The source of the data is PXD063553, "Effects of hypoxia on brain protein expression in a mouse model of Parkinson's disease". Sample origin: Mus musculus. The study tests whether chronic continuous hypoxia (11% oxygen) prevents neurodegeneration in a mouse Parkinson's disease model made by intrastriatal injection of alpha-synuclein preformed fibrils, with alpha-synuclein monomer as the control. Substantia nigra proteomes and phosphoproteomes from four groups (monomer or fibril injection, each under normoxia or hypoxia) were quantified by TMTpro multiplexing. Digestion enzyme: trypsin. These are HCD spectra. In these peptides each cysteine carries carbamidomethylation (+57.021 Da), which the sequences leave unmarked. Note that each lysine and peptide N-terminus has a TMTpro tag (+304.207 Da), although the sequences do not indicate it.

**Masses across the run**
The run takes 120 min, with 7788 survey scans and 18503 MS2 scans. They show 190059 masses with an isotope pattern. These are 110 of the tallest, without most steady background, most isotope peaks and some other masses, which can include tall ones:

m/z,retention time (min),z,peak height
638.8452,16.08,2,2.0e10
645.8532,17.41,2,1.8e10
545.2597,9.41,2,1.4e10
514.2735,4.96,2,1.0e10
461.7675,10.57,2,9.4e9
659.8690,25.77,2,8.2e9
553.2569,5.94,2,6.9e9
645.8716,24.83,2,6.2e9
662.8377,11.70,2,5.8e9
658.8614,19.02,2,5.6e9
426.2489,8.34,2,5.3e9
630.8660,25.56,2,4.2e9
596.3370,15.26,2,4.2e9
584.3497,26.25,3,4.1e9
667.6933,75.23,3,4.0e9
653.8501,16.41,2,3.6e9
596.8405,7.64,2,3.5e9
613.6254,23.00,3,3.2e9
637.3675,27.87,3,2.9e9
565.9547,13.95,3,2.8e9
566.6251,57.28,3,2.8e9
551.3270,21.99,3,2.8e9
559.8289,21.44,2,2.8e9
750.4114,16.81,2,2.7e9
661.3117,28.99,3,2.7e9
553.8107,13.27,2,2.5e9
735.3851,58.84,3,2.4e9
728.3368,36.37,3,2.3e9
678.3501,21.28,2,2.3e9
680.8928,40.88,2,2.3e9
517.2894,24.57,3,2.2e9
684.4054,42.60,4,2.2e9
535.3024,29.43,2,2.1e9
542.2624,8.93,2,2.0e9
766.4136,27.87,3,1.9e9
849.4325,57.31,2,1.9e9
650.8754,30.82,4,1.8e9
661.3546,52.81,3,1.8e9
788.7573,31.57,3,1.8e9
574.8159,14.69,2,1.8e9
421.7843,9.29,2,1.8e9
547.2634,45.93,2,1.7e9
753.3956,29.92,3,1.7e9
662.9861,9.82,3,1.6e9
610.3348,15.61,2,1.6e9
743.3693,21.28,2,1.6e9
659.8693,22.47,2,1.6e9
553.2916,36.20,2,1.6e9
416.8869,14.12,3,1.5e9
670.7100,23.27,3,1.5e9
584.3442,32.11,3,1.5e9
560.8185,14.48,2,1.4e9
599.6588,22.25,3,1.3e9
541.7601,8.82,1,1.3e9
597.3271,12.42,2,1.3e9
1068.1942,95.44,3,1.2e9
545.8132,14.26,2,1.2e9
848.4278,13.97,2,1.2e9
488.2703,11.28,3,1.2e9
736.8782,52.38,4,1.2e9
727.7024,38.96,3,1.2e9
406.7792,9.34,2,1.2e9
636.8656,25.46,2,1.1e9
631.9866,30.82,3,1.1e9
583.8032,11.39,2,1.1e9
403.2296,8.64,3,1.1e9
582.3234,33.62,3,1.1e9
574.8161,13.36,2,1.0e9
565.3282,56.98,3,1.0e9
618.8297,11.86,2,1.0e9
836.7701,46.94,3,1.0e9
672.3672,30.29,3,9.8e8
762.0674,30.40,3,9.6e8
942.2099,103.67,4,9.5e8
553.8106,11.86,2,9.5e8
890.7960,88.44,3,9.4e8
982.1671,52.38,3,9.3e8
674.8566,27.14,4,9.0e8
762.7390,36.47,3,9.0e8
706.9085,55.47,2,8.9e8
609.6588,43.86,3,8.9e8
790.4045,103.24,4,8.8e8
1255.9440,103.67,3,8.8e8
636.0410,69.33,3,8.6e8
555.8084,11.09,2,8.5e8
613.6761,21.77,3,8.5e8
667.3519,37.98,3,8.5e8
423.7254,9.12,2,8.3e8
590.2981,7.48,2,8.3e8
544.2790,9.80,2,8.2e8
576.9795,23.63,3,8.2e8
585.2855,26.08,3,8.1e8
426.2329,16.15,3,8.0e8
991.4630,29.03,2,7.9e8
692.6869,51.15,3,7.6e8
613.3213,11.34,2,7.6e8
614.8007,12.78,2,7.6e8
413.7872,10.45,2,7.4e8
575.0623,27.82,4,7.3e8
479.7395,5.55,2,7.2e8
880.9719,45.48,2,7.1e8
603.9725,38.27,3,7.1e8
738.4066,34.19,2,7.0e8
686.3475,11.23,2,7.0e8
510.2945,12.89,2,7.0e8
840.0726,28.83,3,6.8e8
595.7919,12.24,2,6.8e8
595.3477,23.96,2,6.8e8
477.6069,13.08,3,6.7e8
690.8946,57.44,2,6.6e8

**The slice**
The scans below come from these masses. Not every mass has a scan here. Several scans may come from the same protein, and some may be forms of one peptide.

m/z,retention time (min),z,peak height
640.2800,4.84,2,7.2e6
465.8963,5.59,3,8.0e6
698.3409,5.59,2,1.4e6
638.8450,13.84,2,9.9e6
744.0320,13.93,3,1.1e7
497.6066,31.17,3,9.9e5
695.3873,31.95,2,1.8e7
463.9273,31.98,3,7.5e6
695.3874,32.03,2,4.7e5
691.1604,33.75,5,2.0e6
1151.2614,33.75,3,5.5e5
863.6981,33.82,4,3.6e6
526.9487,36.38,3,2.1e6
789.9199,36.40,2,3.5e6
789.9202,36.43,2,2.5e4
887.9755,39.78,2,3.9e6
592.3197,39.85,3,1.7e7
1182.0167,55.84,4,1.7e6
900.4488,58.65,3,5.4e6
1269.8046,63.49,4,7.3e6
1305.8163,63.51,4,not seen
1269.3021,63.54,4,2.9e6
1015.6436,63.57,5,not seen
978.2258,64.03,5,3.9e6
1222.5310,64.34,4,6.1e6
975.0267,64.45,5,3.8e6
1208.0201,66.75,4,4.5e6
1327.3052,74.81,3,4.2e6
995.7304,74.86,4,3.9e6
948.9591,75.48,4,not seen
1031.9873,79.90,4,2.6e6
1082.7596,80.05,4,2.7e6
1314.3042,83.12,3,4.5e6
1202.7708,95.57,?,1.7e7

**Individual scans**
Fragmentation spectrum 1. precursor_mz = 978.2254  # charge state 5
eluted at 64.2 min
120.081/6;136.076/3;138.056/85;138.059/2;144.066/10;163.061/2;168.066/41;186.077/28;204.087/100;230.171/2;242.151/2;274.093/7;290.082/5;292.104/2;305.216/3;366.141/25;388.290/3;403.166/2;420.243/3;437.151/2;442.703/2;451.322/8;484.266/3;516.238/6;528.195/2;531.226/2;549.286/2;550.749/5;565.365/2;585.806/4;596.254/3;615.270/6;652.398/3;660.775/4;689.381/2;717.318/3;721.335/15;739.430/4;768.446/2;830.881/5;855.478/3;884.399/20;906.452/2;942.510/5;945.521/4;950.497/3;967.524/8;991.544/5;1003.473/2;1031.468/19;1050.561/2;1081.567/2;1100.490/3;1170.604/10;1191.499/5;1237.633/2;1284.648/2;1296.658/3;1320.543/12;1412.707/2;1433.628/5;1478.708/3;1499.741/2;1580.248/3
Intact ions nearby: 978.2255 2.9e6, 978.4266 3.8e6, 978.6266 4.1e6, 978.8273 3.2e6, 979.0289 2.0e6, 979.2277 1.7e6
Best hit: DEGDYFCELQVSGANPMSSNK plus an N-glycan near 1931 Da; its composition is open 0.90
Assigned peaks: {"204.087": "ox HexNAc", "138.056": "ox HexNAc fragment", "168.066": "ox HexNAc-2H2O", "186.077": "ox HexNAc-H2O", "366.141": "ox HexHexNAc", "884.399": "b5", "1031.468": "b6", "721.335": "b4", "1320.543": "b8", "144.066": "ox HexNAc fragment", "451.322": "y1", "967.524": "y6", "120.081": "immonium F", "290.082": "int CE", "1191.499": "b7", "1433.628": "b9", "739.430": "y4", "484.266": "y6^2", "1296.658": "y10", "305.216": "tag ion", "420.243": "b1", "136.076": "immonium Y", "1580.248": "Y1^2", "1478.708": "Y0^2", "950.497": "y6-17", "652.398": "y3", "565.365": "y2", "528.195": "ox Hex2HexNAc", "1081.567": "y7", "242.151": "int LQ", "437.151": "int FCE", "531.226": "int CELQ", "549.286": "b2", "403.166": "int CEL", "1003.473": "a6"}

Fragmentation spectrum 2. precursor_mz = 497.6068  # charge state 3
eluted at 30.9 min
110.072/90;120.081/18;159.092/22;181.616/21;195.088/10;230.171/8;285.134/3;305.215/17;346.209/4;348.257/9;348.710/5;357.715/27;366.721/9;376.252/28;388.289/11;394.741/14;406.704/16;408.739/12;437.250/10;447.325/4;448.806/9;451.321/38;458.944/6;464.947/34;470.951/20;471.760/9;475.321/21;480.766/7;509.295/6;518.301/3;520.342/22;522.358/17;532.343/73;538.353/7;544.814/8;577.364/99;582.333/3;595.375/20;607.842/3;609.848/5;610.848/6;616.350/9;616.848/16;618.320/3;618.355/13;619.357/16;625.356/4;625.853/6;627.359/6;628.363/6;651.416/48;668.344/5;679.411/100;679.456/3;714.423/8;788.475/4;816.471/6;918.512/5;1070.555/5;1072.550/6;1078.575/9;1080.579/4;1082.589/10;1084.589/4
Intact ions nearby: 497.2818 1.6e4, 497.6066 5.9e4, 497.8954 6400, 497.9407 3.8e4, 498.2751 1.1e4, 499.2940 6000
Best hit: AVGFHGS[+79.9663]K 0.99
Assigned peaks: {"679.411": "b4", "577.364": "y3-98", "110.072": "immonium H", "532.343": "b3", "651.416": "a4", "451.321": "y1", "464.947": "precursor-98^3", "376.252": "b1", "357.715": "y4-98^2", "520.342": "y2-98", "475.321": "b2", "120.081": "immonium F", "305.215": "tag ion", "406.704": "y4^2", "408.739": "b5^2", "195.088": "int HG", "437.250": "b6^2", "471.760": "b7-98^2", "348.257": "a1", "714.423": "y4-98", "816.471": "b5", "509.295": "y7-98^2", "918.512": "y6-98", "788.475": "a5", "447.325": "a2", "618.320": "y2", "285.134": "int FH"}

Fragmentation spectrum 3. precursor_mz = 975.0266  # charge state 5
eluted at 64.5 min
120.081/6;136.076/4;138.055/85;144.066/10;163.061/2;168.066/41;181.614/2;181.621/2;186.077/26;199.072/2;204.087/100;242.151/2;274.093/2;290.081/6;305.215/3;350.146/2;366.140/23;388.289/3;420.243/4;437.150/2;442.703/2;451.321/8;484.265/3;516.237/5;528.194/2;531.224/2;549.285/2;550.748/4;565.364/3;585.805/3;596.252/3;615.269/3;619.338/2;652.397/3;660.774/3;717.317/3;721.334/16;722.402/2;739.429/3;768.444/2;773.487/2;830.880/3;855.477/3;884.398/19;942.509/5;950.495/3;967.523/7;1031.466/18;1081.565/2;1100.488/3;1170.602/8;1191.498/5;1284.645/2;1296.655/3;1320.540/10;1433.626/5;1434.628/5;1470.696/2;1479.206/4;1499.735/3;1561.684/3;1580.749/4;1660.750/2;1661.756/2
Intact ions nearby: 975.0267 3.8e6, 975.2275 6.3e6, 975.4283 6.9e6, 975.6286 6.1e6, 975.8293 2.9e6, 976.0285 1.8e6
Best hit: unknown

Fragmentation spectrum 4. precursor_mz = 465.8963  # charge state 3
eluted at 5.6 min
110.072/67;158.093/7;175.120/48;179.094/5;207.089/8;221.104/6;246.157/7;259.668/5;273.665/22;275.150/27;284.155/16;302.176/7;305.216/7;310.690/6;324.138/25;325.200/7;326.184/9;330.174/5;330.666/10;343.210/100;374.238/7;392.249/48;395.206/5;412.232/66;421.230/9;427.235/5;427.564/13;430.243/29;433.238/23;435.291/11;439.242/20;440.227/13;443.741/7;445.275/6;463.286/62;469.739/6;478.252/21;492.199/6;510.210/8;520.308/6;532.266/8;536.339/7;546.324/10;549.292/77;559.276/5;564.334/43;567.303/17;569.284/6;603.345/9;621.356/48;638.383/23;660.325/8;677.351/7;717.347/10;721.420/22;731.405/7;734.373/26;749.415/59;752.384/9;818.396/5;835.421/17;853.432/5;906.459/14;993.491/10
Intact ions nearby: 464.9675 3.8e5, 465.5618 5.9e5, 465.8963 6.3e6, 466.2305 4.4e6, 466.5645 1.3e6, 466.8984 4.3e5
Best hit: SATGQHS[+79.9663]PAR 0.99
Assigned peaks: {"343.210": "y3", "549.292": "y5-98", "110.072": "immonium H", "412.232": "y4-98", "463.286": "b2", "749.415": "b5", "175.120": "y1", "621.356": "b4", "392.249": "b1", "564.334": "b3", "275.150": "y5-98^2", "734.373": "y7-98", "324.138": "y5^2", "433.238": "precursor-98^3", "721.420": "a5", "478.252": "b7-98^2", "835.421": "y8-98", "906.459": "y9-98", "435.291": "a2", "546.324": "b3-18", "326.184": "y3-17", "603.345": "b4-18", "510.210": "y4", "305.216": "tag ion", "677.351": "y6-98", "158.093": "y1-17", "325.200": "y3-18", "246.157": "y2", "536.339": "a3", "443.741": "b6^2", "731.405": "b5-18", "445.275": "b2-18", "492.199": "y4-18"}

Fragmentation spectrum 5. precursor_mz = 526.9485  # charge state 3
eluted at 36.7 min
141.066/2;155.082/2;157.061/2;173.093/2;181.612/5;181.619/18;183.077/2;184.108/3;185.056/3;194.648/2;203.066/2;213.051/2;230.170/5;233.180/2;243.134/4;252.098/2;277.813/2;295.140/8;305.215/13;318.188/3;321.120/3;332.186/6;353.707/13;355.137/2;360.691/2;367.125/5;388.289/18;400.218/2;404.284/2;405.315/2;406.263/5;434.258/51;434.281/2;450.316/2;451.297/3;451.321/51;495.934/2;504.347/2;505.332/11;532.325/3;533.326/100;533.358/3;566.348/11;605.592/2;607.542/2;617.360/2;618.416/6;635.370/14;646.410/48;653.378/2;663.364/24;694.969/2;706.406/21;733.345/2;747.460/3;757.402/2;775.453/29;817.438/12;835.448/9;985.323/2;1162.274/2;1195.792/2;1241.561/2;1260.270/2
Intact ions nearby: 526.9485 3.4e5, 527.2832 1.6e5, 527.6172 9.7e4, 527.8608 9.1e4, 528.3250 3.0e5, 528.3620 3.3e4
Best hit: EVIEAS[+79.9663]DK 0.99
Assigned peaks: {"533.326": "b2", "451.321": "y1", "434.258": "b1", "646.410": "b3", "775.453": "b4", "706.406": "y4-98", "635.370": "y3-98", "353.707": "y4-98^2", "305.215": "tag ion", "505.332": "a2", "566.348": "y2", "835.448": "y5-98", "618.416": "a3", "406.263": "a1", "243.134": "int IE", "747.460": "a4", "318.188": "y3-98^2", "733.345": "y3"}

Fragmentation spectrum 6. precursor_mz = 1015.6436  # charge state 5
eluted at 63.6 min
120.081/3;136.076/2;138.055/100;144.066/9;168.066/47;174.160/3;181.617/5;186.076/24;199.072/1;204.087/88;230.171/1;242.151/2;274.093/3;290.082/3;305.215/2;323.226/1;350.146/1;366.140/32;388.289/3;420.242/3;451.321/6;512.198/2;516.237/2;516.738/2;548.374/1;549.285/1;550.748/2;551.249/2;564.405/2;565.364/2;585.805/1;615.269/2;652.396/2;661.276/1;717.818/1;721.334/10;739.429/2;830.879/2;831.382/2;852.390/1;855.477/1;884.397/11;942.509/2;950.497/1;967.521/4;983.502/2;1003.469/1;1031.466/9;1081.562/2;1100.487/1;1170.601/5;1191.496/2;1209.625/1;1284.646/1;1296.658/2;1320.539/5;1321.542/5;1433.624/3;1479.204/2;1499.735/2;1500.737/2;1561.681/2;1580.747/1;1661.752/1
Best hit: unassigned

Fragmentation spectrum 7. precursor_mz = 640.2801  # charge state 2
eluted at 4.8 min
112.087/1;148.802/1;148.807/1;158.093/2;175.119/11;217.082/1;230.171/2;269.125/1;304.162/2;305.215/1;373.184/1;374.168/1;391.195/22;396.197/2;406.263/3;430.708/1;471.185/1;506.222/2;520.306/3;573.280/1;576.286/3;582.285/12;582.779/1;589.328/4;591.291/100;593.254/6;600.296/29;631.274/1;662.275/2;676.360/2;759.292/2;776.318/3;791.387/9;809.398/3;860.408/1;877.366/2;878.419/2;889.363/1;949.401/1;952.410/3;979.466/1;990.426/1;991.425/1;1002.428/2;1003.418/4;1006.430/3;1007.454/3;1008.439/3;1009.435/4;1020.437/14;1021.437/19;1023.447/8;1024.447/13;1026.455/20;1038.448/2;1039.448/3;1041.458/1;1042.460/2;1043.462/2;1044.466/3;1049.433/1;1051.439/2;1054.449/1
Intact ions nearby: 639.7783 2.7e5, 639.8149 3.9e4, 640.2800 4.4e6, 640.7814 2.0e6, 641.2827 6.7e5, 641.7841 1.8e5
Best hit: TNS[+79.9663]SDSER 0.98
Assigned peaks: {"591.291": "precursor-98^2", "391.195": "y3", "175.119": "y1", "791.387": "b5-98", "593.254": "y5", "589.328": "b3-98", "1007.454": "b7-98", "406.263": "b1", "776.318": "y7-98", "520.306": "b2", "878.419": "b6-98", "662.275": "y6-98", "158.093": "y1-17", "506.222": "y4", "304.162": "y2", "676.360": "b4-98", "374.168": "y3-17", "631.274": "precursor-18^2", "373.184": "y3-18", "305.215": "tag ion", "889.363": "b5", "217.082": "int SE", "112.087": "immonium R-17"}

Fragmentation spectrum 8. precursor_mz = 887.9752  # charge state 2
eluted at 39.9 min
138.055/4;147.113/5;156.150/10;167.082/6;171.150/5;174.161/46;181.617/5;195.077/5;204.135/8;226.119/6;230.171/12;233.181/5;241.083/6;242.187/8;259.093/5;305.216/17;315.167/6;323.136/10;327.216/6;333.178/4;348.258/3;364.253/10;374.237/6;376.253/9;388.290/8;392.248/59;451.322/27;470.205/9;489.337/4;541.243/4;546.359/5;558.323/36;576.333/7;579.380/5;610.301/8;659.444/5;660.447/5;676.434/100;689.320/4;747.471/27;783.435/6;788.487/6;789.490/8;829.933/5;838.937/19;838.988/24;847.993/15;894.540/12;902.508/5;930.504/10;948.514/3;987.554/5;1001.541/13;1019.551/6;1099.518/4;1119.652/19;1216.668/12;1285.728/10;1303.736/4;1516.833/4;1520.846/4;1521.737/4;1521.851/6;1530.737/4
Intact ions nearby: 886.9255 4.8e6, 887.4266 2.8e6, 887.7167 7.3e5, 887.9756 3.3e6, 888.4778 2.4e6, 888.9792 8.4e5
Best hit: SPS[+79.9663]PQFAPQK 0.98
Assigned peaks: {"676.434": "y3", "392.248": "b1", "558.323": "b3-98", "451.322": "y1", "747.471": "y4", "838.988": "precursor-98^2", "1119.652": "y7", "305.216": "tag ion", "1001.541": "b7-98", "894.540": "y5", "364.253": "a1", "930.504": "b6-98", "1285.728": "y9-98", "783.435": "b5-98", "226.119": "int PQ", "579.380": "y2", "1099.518": "b7"}

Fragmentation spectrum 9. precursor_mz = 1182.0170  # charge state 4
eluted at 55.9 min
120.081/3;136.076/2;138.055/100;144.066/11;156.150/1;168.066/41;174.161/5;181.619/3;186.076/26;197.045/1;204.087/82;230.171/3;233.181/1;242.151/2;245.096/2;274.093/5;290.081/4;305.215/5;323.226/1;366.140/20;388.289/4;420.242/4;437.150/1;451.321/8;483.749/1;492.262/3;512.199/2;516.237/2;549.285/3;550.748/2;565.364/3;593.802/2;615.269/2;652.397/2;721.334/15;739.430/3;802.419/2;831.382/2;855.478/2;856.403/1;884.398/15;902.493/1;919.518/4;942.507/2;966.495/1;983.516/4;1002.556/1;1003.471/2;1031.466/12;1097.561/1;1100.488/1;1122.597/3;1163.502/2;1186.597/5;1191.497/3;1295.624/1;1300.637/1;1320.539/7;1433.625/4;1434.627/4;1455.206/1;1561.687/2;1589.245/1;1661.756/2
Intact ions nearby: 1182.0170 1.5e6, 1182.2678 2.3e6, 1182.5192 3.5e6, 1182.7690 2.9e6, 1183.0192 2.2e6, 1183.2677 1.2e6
Best hit: unassigned

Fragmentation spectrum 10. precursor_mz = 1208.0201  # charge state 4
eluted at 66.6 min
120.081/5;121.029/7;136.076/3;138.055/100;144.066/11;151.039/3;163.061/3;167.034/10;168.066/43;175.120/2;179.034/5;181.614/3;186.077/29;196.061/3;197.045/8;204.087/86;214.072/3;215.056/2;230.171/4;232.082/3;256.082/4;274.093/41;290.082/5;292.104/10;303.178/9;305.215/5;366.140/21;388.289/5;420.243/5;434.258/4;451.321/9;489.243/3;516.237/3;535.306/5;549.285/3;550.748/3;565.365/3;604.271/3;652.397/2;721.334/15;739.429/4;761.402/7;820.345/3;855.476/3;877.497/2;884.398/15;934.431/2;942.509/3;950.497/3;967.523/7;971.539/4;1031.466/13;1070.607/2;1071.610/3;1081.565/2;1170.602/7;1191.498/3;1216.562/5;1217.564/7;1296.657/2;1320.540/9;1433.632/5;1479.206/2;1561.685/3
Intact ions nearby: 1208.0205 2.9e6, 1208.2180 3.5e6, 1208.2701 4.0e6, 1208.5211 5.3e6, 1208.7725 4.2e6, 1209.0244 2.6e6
Best hit: none found

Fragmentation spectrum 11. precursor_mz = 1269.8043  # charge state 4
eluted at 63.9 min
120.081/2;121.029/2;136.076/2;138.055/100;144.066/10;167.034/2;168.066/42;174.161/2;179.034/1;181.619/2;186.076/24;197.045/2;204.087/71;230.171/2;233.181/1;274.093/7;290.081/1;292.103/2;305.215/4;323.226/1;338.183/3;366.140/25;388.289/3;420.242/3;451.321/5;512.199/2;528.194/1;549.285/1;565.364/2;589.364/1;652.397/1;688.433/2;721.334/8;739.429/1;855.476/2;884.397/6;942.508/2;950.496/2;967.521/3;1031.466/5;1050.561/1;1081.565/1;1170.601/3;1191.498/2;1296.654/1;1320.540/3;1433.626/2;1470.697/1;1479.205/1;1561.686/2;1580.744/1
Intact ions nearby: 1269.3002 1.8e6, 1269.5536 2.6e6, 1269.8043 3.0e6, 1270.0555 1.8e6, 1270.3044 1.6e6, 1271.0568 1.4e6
Best hit: no reliable match

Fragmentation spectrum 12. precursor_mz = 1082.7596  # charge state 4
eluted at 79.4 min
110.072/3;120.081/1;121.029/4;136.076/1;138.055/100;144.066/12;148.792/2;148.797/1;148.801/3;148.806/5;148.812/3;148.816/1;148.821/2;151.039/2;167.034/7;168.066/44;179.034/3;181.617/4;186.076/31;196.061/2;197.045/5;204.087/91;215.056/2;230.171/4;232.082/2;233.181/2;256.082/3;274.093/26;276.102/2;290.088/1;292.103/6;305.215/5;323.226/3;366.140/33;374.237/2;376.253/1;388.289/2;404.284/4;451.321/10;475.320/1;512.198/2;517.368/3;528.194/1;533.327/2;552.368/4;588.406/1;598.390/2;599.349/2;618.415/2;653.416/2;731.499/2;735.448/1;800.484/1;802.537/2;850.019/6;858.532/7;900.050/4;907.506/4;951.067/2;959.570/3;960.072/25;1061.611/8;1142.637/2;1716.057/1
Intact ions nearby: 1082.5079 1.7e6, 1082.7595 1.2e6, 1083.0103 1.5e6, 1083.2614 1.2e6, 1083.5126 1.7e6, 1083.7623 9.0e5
Best hit: VLTLANFTTK with an N-glycan of about 2612 Da, composition not settled 0.90
Assigned peaks: {"138.055": "ox HexNAc fragment", "204.087": "ox HexNAc", "168.066": "ox HexNAc-2H2O", "366.140": "ox HexHexNAc", "186.076": "ox HexNAc-H2O", "274.093": "ox NeuAc-H2O", "960.072": "Y1^2", "144.066": "ox HexNAc fragment", "451.321": "y1", "1061.611": "Y2^2", "858.532": "Y0^2", "292.103": "ox NeuAc", "305.215": "tag ion", "552.368": "y2", "404.284": "b1", "517.368": "b2", "618.415": "b3", "1142.637": "Y3^2", "802.537": "b5", "653.416": "y3", "512.198": "ox HexHexNAcFuc", "731.499": "b4", "1716.057": "Y0", "120.081": "immonium F", "528.194": "ox Hex2HexNAc", "800.484": "y4"}

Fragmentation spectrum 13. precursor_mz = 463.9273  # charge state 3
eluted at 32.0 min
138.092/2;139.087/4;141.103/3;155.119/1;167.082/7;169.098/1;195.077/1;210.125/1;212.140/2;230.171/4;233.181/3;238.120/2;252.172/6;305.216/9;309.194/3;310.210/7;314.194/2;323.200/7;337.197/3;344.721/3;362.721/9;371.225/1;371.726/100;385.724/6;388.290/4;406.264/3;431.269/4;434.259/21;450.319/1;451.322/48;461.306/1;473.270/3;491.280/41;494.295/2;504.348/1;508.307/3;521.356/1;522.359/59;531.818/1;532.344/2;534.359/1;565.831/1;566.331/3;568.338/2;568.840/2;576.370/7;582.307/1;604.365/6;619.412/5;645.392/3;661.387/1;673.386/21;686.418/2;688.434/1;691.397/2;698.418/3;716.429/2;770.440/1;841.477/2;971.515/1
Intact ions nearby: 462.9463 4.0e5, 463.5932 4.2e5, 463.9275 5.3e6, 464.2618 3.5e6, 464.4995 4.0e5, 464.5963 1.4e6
Best hit: EGLS[+79.9663]PAK 0.99
Assigned peaks: {"522.359": "y2", "451.322": "y1", "491.280": "b2", "434.259": "b1", "673.386": "b4-98", "305.216": "tag ion", "310.210": "y3^2", "576.370": "a3", "604.365": "b3", "619.412": "y3", "431.269": "precursor-98^3", "406.264": "a1", "344.721": "y4-98^2", "473.270": "b2-18", "141.103": "int PA-28", "841.477": "b6-98", "770.440": "b5-98", "169.098": "int PA", "688.434": "y4-98", "504.348": "y2-18"}

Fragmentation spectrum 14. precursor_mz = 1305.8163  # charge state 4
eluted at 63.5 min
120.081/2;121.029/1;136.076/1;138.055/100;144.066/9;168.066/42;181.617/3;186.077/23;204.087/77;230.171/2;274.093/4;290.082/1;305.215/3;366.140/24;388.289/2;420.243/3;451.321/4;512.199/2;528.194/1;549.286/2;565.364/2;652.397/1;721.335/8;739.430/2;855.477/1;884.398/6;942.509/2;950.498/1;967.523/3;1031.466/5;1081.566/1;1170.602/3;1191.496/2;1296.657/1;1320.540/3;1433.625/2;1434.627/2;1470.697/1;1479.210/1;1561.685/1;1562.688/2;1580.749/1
Best hit: no confident match

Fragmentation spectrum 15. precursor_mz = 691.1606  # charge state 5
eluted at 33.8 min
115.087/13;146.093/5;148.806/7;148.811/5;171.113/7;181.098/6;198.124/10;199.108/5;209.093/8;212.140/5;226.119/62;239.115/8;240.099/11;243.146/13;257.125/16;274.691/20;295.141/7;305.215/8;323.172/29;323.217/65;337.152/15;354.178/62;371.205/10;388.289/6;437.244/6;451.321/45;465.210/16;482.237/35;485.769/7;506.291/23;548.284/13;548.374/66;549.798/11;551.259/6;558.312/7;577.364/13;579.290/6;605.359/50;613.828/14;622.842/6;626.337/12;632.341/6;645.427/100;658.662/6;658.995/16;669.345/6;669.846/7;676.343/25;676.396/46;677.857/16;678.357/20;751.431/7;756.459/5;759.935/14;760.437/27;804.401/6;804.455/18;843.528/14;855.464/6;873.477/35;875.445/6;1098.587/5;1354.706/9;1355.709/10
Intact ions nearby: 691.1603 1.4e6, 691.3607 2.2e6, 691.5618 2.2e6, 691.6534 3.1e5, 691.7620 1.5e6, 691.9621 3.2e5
Best hit: GSGVAQS[+79.9663]PQQQPQQQPPQPQQPTPPK 0.90
Assigned peaks: {"645.427": "y3", "548.374": "y2", "323.217": "y3^2", "226.119": "int PQ", "354.178": "int PQQ", "605.359": "b4", "676.396": "b5", "451.321": "y1", "482.237": "int PQQQ", "873.477": "b7-98", "323.172": "int QPP", "676.343": "int PQQQPP", "506.291": "b3", "274.691": "y2^2", "804.455": "b6", "257.125": "int QQ", "759.935": "y11^2", "843.528": "y5", "548.284": "int PPQPQ", "577.364": "a4", "1355.709": "b11-98 13C", "198.124": "int PQ-28", "1354.706": "b11-98", "305.215": "tag ion", "171.113": "int VA", "579.290": "int PQQQP", "181.098": "int PT-18", "1098.587": "b9-98", "199.108": "int PT"}

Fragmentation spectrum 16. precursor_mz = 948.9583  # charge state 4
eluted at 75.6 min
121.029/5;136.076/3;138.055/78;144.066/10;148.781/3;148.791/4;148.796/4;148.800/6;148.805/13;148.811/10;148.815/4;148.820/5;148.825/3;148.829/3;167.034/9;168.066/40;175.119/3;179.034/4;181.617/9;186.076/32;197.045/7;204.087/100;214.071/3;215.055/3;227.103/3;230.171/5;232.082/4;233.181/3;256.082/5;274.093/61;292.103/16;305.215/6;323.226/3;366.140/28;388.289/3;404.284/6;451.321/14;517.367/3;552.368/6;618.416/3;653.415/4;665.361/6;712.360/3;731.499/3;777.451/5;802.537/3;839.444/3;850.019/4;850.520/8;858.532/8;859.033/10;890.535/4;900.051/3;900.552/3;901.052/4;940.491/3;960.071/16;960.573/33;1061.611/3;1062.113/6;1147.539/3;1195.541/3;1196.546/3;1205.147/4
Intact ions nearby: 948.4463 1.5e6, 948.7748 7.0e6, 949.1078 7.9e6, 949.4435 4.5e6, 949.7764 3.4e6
Best hit: VLTLAN[+2075.7299]FTTK isolated at M+1 0.90
Assigned peaks: {"204.087": "ox HexNAc", "138.055": "ox HexNAc fragment", "274.093": "ox NeuAc-H2O", "168.066": "ox HexNAc-2H2O", "960.573": "Y1^2 13C", "186.076": "ox HexNAc-H2O", "366.140": "ox HexHexNAc", "960.071": "Y1^2", "292.103": "ox NeuAc", "451.321": "y1", "144.066": "ox HexNAc fragment", "859.033": "Y0^2 13C", "858.532": "Y0^2", "1062.113": "Y2^2 13C", "404.284": "b1", "305.215": "tag ion", "552.368": "y2", "653.415": "y3", "731.499": "b4", "517.367": "b2", "618.416": "b3", "802.537": "b5", "1061.611": "Y2^2"}

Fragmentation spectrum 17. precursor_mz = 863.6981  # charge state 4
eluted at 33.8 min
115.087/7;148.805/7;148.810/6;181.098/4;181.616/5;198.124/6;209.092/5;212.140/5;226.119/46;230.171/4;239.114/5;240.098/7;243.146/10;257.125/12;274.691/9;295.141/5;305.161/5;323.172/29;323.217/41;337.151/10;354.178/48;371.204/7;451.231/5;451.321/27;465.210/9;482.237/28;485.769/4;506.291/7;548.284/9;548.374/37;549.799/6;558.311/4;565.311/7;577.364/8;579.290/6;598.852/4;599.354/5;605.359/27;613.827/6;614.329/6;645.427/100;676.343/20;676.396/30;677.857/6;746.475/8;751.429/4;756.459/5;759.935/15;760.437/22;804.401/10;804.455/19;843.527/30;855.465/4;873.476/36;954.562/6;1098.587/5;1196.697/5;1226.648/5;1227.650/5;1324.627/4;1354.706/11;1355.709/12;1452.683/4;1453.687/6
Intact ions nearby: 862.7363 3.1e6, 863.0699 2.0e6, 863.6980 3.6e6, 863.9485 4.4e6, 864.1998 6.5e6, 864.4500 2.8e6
Same neutral mass as scan 15, in a different charge state and at about the same time. Shared peaks include scan 15's b6, y1, y2, y2^2, y3, y3^2, y5 and y11^2.
Best hit: GSGVAQS[+79.9663]PQQQPQQQPPQPQQPTPPK 0.99
Assigned peaks: {"645.427": "y3", "354.178": "int PQQ", "226.119": "int PQ", "323.217": "y3^2", "548.374": "y2", "873.476": "b7-98", "843.527": "y5", "676.396": "b5", "323.172": "int QPP", "482.237": "int PQQQ", "605.359": "b4", "451.321": "y1", "760.437": "y11^2 13C", "676.343": "int PQQQPP", "804.455": "b6", "759.935": "y11^2", "257.125": "int QQ", "1355.709": "b11-98 13C", "1354.706": "b11-98", "548.284": "int PPQPQ", "274.691": "y2^2", "577.364": "a4", "746.475": "y4", "506.291": "b3", "198.124": "int PQ-28", "954.562": "y6-17", "579.290": "int PQQQP", "1453.687": "b11 13C", "1227.650": "b10-98 13C", "1226.648": "b10-98", "599.354": "y8^2 13C", "451.231": "int QQPP", "1196.697": "y8", "1098.587": "b9-98", "1452.683": "b11", "751.429": "y11-17^2", "598.852": "y8^2", "1324.627": "b10"}

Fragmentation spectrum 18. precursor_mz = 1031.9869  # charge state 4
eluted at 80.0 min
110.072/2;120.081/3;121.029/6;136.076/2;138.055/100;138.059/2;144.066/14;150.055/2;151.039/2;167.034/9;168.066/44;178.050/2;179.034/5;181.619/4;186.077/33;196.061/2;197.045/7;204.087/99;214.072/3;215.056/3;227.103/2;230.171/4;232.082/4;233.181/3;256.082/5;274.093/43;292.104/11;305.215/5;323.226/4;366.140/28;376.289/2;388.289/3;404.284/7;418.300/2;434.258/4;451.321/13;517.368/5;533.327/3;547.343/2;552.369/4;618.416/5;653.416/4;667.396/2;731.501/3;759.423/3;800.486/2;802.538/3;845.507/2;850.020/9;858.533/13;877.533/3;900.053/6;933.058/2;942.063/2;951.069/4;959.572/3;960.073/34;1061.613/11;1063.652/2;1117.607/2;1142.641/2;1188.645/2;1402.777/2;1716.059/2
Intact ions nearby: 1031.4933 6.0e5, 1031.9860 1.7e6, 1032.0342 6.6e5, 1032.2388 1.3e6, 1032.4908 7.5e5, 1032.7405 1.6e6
Best hit: VLTLANFTTK with an N-glycan of about 2409 Da, composition not settled 0.90
Assigned peaks: {"138.055": "ox HexNAc fragment", "204.087": "ox HexNAc", "168.066": "ox HexNAc-2H2O", "274.093": "ox NeuAc-H2O", "960.073": "Y1^2", "186.077": "ox HexNAc-H2O", "366.140": "ox HexHexNAc", "144.066": "ox HexNAc fragment", "858.533": "Y0^2", "451.321": "y1", "1061.613": "Y2^2", "292.104": "ox NeuAc", "404.284": "b1", "517.368": "b2", "305.215": "tag ion", "618.416": "b3", "552.369": "y2", "653.416": "y3", "731.501": "b4", "120.081": "immonium F", "802.538": "b5", "800.486": "y4", "1142.641": "Y3^2", "1716.059": "Y0", "1063.652": "b7", "376.289": "a1"}

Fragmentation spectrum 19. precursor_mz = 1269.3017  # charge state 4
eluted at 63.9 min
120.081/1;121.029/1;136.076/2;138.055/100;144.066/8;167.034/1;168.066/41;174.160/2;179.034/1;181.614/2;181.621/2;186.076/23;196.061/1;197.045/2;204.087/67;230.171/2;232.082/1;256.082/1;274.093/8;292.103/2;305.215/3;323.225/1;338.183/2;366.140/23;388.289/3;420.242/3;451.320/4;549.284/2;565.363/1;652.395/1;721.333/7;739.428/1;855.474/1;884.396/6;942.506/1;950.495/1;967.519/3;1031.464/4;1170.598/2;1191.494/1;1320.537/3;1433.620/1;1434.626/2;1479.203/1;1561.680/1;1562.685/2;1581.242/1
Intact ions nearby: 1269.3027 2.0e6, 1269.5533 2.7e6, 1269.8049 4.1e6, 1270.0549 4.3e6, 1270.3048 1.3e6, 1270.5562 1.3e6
Best hit: no peptide assigned

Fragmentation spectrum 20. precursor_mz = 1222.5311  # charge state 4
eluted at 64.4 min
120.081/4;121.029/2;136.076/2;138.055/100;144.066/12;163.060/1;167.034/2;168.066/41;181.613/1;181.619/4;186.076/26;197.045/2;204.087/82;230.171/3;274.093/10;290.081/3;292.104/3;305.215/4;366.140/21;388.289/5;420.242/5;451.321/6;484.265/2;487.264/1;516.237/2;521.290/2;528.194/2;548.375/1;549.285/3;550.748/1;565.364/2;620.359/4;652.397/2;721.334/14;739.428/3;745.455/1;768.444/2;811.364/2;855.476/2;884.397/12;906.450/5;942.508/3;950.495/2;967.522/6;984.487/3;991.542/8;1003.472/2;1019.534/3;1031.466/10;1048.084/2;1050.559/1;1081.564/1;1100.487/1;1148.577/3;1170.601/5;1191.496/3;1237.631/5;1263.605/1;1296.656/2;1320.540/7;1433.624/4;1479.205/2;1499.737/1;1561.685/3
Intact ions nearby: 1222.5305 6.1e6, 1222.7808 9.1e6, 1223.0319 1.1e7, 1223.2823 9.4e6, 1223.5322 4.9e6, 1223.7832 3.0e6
Best hit: unknown

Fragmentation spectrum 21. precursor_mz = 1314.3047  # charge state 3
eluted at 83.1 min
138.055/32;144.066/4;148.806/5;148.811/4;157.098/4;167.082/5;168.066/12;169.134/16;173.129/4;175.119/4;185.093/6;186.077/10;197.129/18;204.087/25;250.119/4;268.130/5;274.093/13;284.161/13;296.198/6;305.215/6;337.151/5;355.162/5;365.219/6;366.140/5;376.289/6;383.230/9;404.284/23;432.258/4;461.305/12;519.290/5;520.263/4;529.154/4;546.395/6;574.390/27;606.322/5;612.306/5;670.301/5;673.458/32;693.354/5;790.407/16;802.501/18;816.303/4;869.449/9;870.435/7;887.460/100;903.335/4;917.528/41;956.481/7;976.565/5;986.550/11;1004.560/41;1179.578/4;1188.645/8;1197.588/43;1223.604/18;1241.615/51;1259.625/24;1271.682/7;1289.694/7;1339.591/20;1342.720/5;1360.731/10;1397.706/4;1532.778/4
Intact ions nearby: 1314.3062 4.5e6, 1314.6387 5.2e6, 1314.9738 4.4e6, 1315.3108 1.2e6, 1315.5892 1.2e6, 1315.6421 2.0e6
Best hit: VGLVEDSPSTAGDGDDSPVVSLTVPSTS[+79.9663]PPSSSGLSR 0.95
Assigned peaks: {"887.460": "y9", "1241.615": "y13-98", "1004.560": "b7", "917.528": "b6", "673.458": "b4", "574.390": "b3", "404.284": "b1", "1339.591": "y13", "197.129": "int PV", "802.501": "b5", "790.407": "y8", "169.134": "int PV-28", "284.161": "int SPV", "461.305": "b2", "986.550": "b7-18", "1360.731": "b11", "383.230": "int SPVV", "869.449": "y9-18", "1188.645": "b9", "956.481": "y10-98", "1289.694": "b10", "870.435": "y9-17", "1271.682": "b10-18", "546.395": "a3", "305.215": "tag ion", "296.198": "int PVV", "376.289": "a1", "185.093": "int SP", "519.290": "y5", "693.354": "y7", "606.322": "y6", "1342.720": "b11-18", "670.301": "y13^2", "976.565": "a7", "167.082": "int SP-18", "175.119": "y1", "432.258": "y4", "1532.778": "b13", "157.098": "int SP-28"}

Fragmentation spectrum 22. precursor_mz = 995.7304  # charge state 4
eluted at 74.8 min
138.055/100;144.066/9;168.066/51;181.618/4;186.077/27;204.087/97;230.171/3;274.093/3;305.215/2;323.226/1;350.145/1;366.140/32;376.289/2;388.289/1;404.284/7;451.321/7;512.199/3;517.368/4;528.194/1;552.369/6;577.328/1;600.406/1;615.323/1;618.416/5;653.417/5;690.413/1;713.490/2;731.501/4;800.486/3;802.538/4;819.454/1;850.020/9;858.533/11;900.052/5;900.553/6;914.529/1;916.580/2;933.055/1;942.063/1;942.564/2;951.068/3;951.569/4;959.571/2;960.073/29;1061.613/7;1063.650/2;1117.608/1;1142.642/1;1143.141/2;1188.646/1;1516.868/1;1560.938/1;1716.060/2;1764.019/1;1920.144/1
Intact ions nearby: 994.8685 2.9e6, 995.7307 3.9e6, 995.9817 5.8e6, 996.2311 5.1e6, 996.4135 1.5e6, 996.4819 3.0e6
Best hit: VLTLANFTTK carrying about 2264 Da of N-glycan of unsettled composition 0.90
Assigned peaks: {"138.055": "ox HexNAc fragment", "204.087": "ox HexNAc", "168.066": "ox HexNAc-2H2O", "366.140": "ox HexHexNAc", "960.073": "Y1^2", "186.077": "ox HexNAc-H2O", "858.533": "Y0^2", "144.066": "ox HexNAc fragment", "1061.613": "Y2^2", "451.321": "y1", "404.284": "b1", "552.369": "y2", "618.416": "b3", "653.417": "y3", "517.368": "b2", "802.538": "b5", "731.501": "b4", "512.199": "ox HexHexNAcFuc", "800.486": "y4", "305.215": "tag ion", "1143.141": "Y3^2 13C", "1716.060": "Y0", "1063.650": "b7", "713.490": "b4-18", "916.580": "b6", "376.289": "a1", "914.529": "y5", "1142.642": "Y3^2", "528.194": "ox Hex2HexNAc", "600.406": "b3-18"}

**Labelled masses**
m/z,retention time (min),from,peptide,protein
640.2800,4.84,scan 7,TNS[+79.9663]SDSER,Pacs1
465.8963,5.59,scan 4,SATGQHS[+79.9663]PAR,Ccdc92
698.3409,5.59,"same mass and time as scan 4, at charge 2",SATGQHS[+79.9663]PAR,Ccdc92
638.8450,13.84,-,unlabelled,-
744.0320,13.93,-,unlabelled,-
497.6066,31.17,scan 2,AVGFHGS[+79.9663]K,Tssc4
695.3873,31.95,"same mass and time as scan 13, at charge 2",EGLS[+79.9663]PAK,Prp4k
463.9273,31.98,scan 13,EGLS[+79.9663]PAK,Prp4k
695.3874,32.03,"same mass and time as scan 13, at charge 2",EGLS[+79.9663]PAK,Prp4k
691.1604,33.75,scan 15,GSGVAQS[+79.9663]PQQQPQQQPPQPQQPTPPK,Pacs1
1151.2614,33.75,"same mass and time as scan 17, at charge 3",GSGVAQS[+79.9663]PQQQPQQQPPQPQQPTPPK,Pacs1
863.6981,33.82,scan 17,GSGVAQS[+79.9663]PQQQPQQQPPQPQQPTPPK,Pacs1
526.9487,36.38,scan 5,EVIEAS[+79.9663]DK,Prp4k
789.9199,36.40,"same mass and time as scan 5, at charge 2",EVIEAS[+79.9663]DK,Prp4k
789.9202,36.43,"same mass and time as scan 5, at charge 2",EVIEAS[+79.9663]DK,Prp4k
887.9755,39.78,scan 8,SPS[+79.9663]PQFAPQK,Shroom2
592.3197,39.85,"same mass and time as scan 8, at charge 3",SPS[+79.9663]PQFAPQK,Shroom2
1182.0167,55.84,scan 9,unlabelled,-
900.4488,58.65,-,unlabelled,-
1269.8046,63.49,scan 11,unlabelled,-
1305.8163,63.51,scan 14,unlabelled,-
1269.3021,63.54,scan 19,unlabelled,-
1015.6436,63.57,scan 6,unlabelled,-
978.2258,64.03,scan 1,"DEGDYFCELQVSGANPMSSNK, glycosylated (about 1931 Da of glycan, composition uncertain)",Thy1
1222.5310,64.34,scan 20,unlabelled,-
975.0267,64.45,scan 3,unlabelled,-
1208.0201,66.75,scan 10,unlabelled,-
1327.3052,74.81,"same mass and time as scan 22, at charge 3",VLTLANFTTK plus an N-glycan near 2264 Da; its composition is open,Thy1
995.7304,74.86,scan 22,VLTLANFTTK carrying about 2264 Da of N-glycan of unsettled composition,Thy1
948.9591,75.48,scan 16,VLTLAN[+2075.7299]FTTK isolated at M+1,Thy1
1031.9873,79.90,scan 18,"VLTLANFTTK with an N-glycan of about 2409 Da, composition not settled",Thy1
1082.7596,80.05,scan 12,"VLTLANFTTK with an N-glycan of about 2612 Da, composition not settled",Thy1
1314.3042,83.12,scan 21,VGLVEDSPSTAGDGDDSPVVSLTVPSTS[+79.9663]PPSSSGLSR,Pacs1
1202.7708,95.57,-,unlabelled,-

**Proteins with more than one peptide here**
- Scans 1, 12, 16, 18 and 22: 2 peptides of Thy-1 membrane glycoprotein (Thy1, P01831). These scans cover residues 89-119 of its 162 residues.
- Scans 5 and 13: 2 peptides of Serine/threonine-protein kinase PRP4 homolog (Prp4k, Q61136). These scans cover residues 83-97 of its 1007 residues.
- Scans 7, 15, 17 and 21: 3 peptides of Phosphofurin acidic cluster sorting protein 1 (Pacs1, Q8K212). These scans cover residues 22-47, 524-531 and 752-788 of its 961 residues.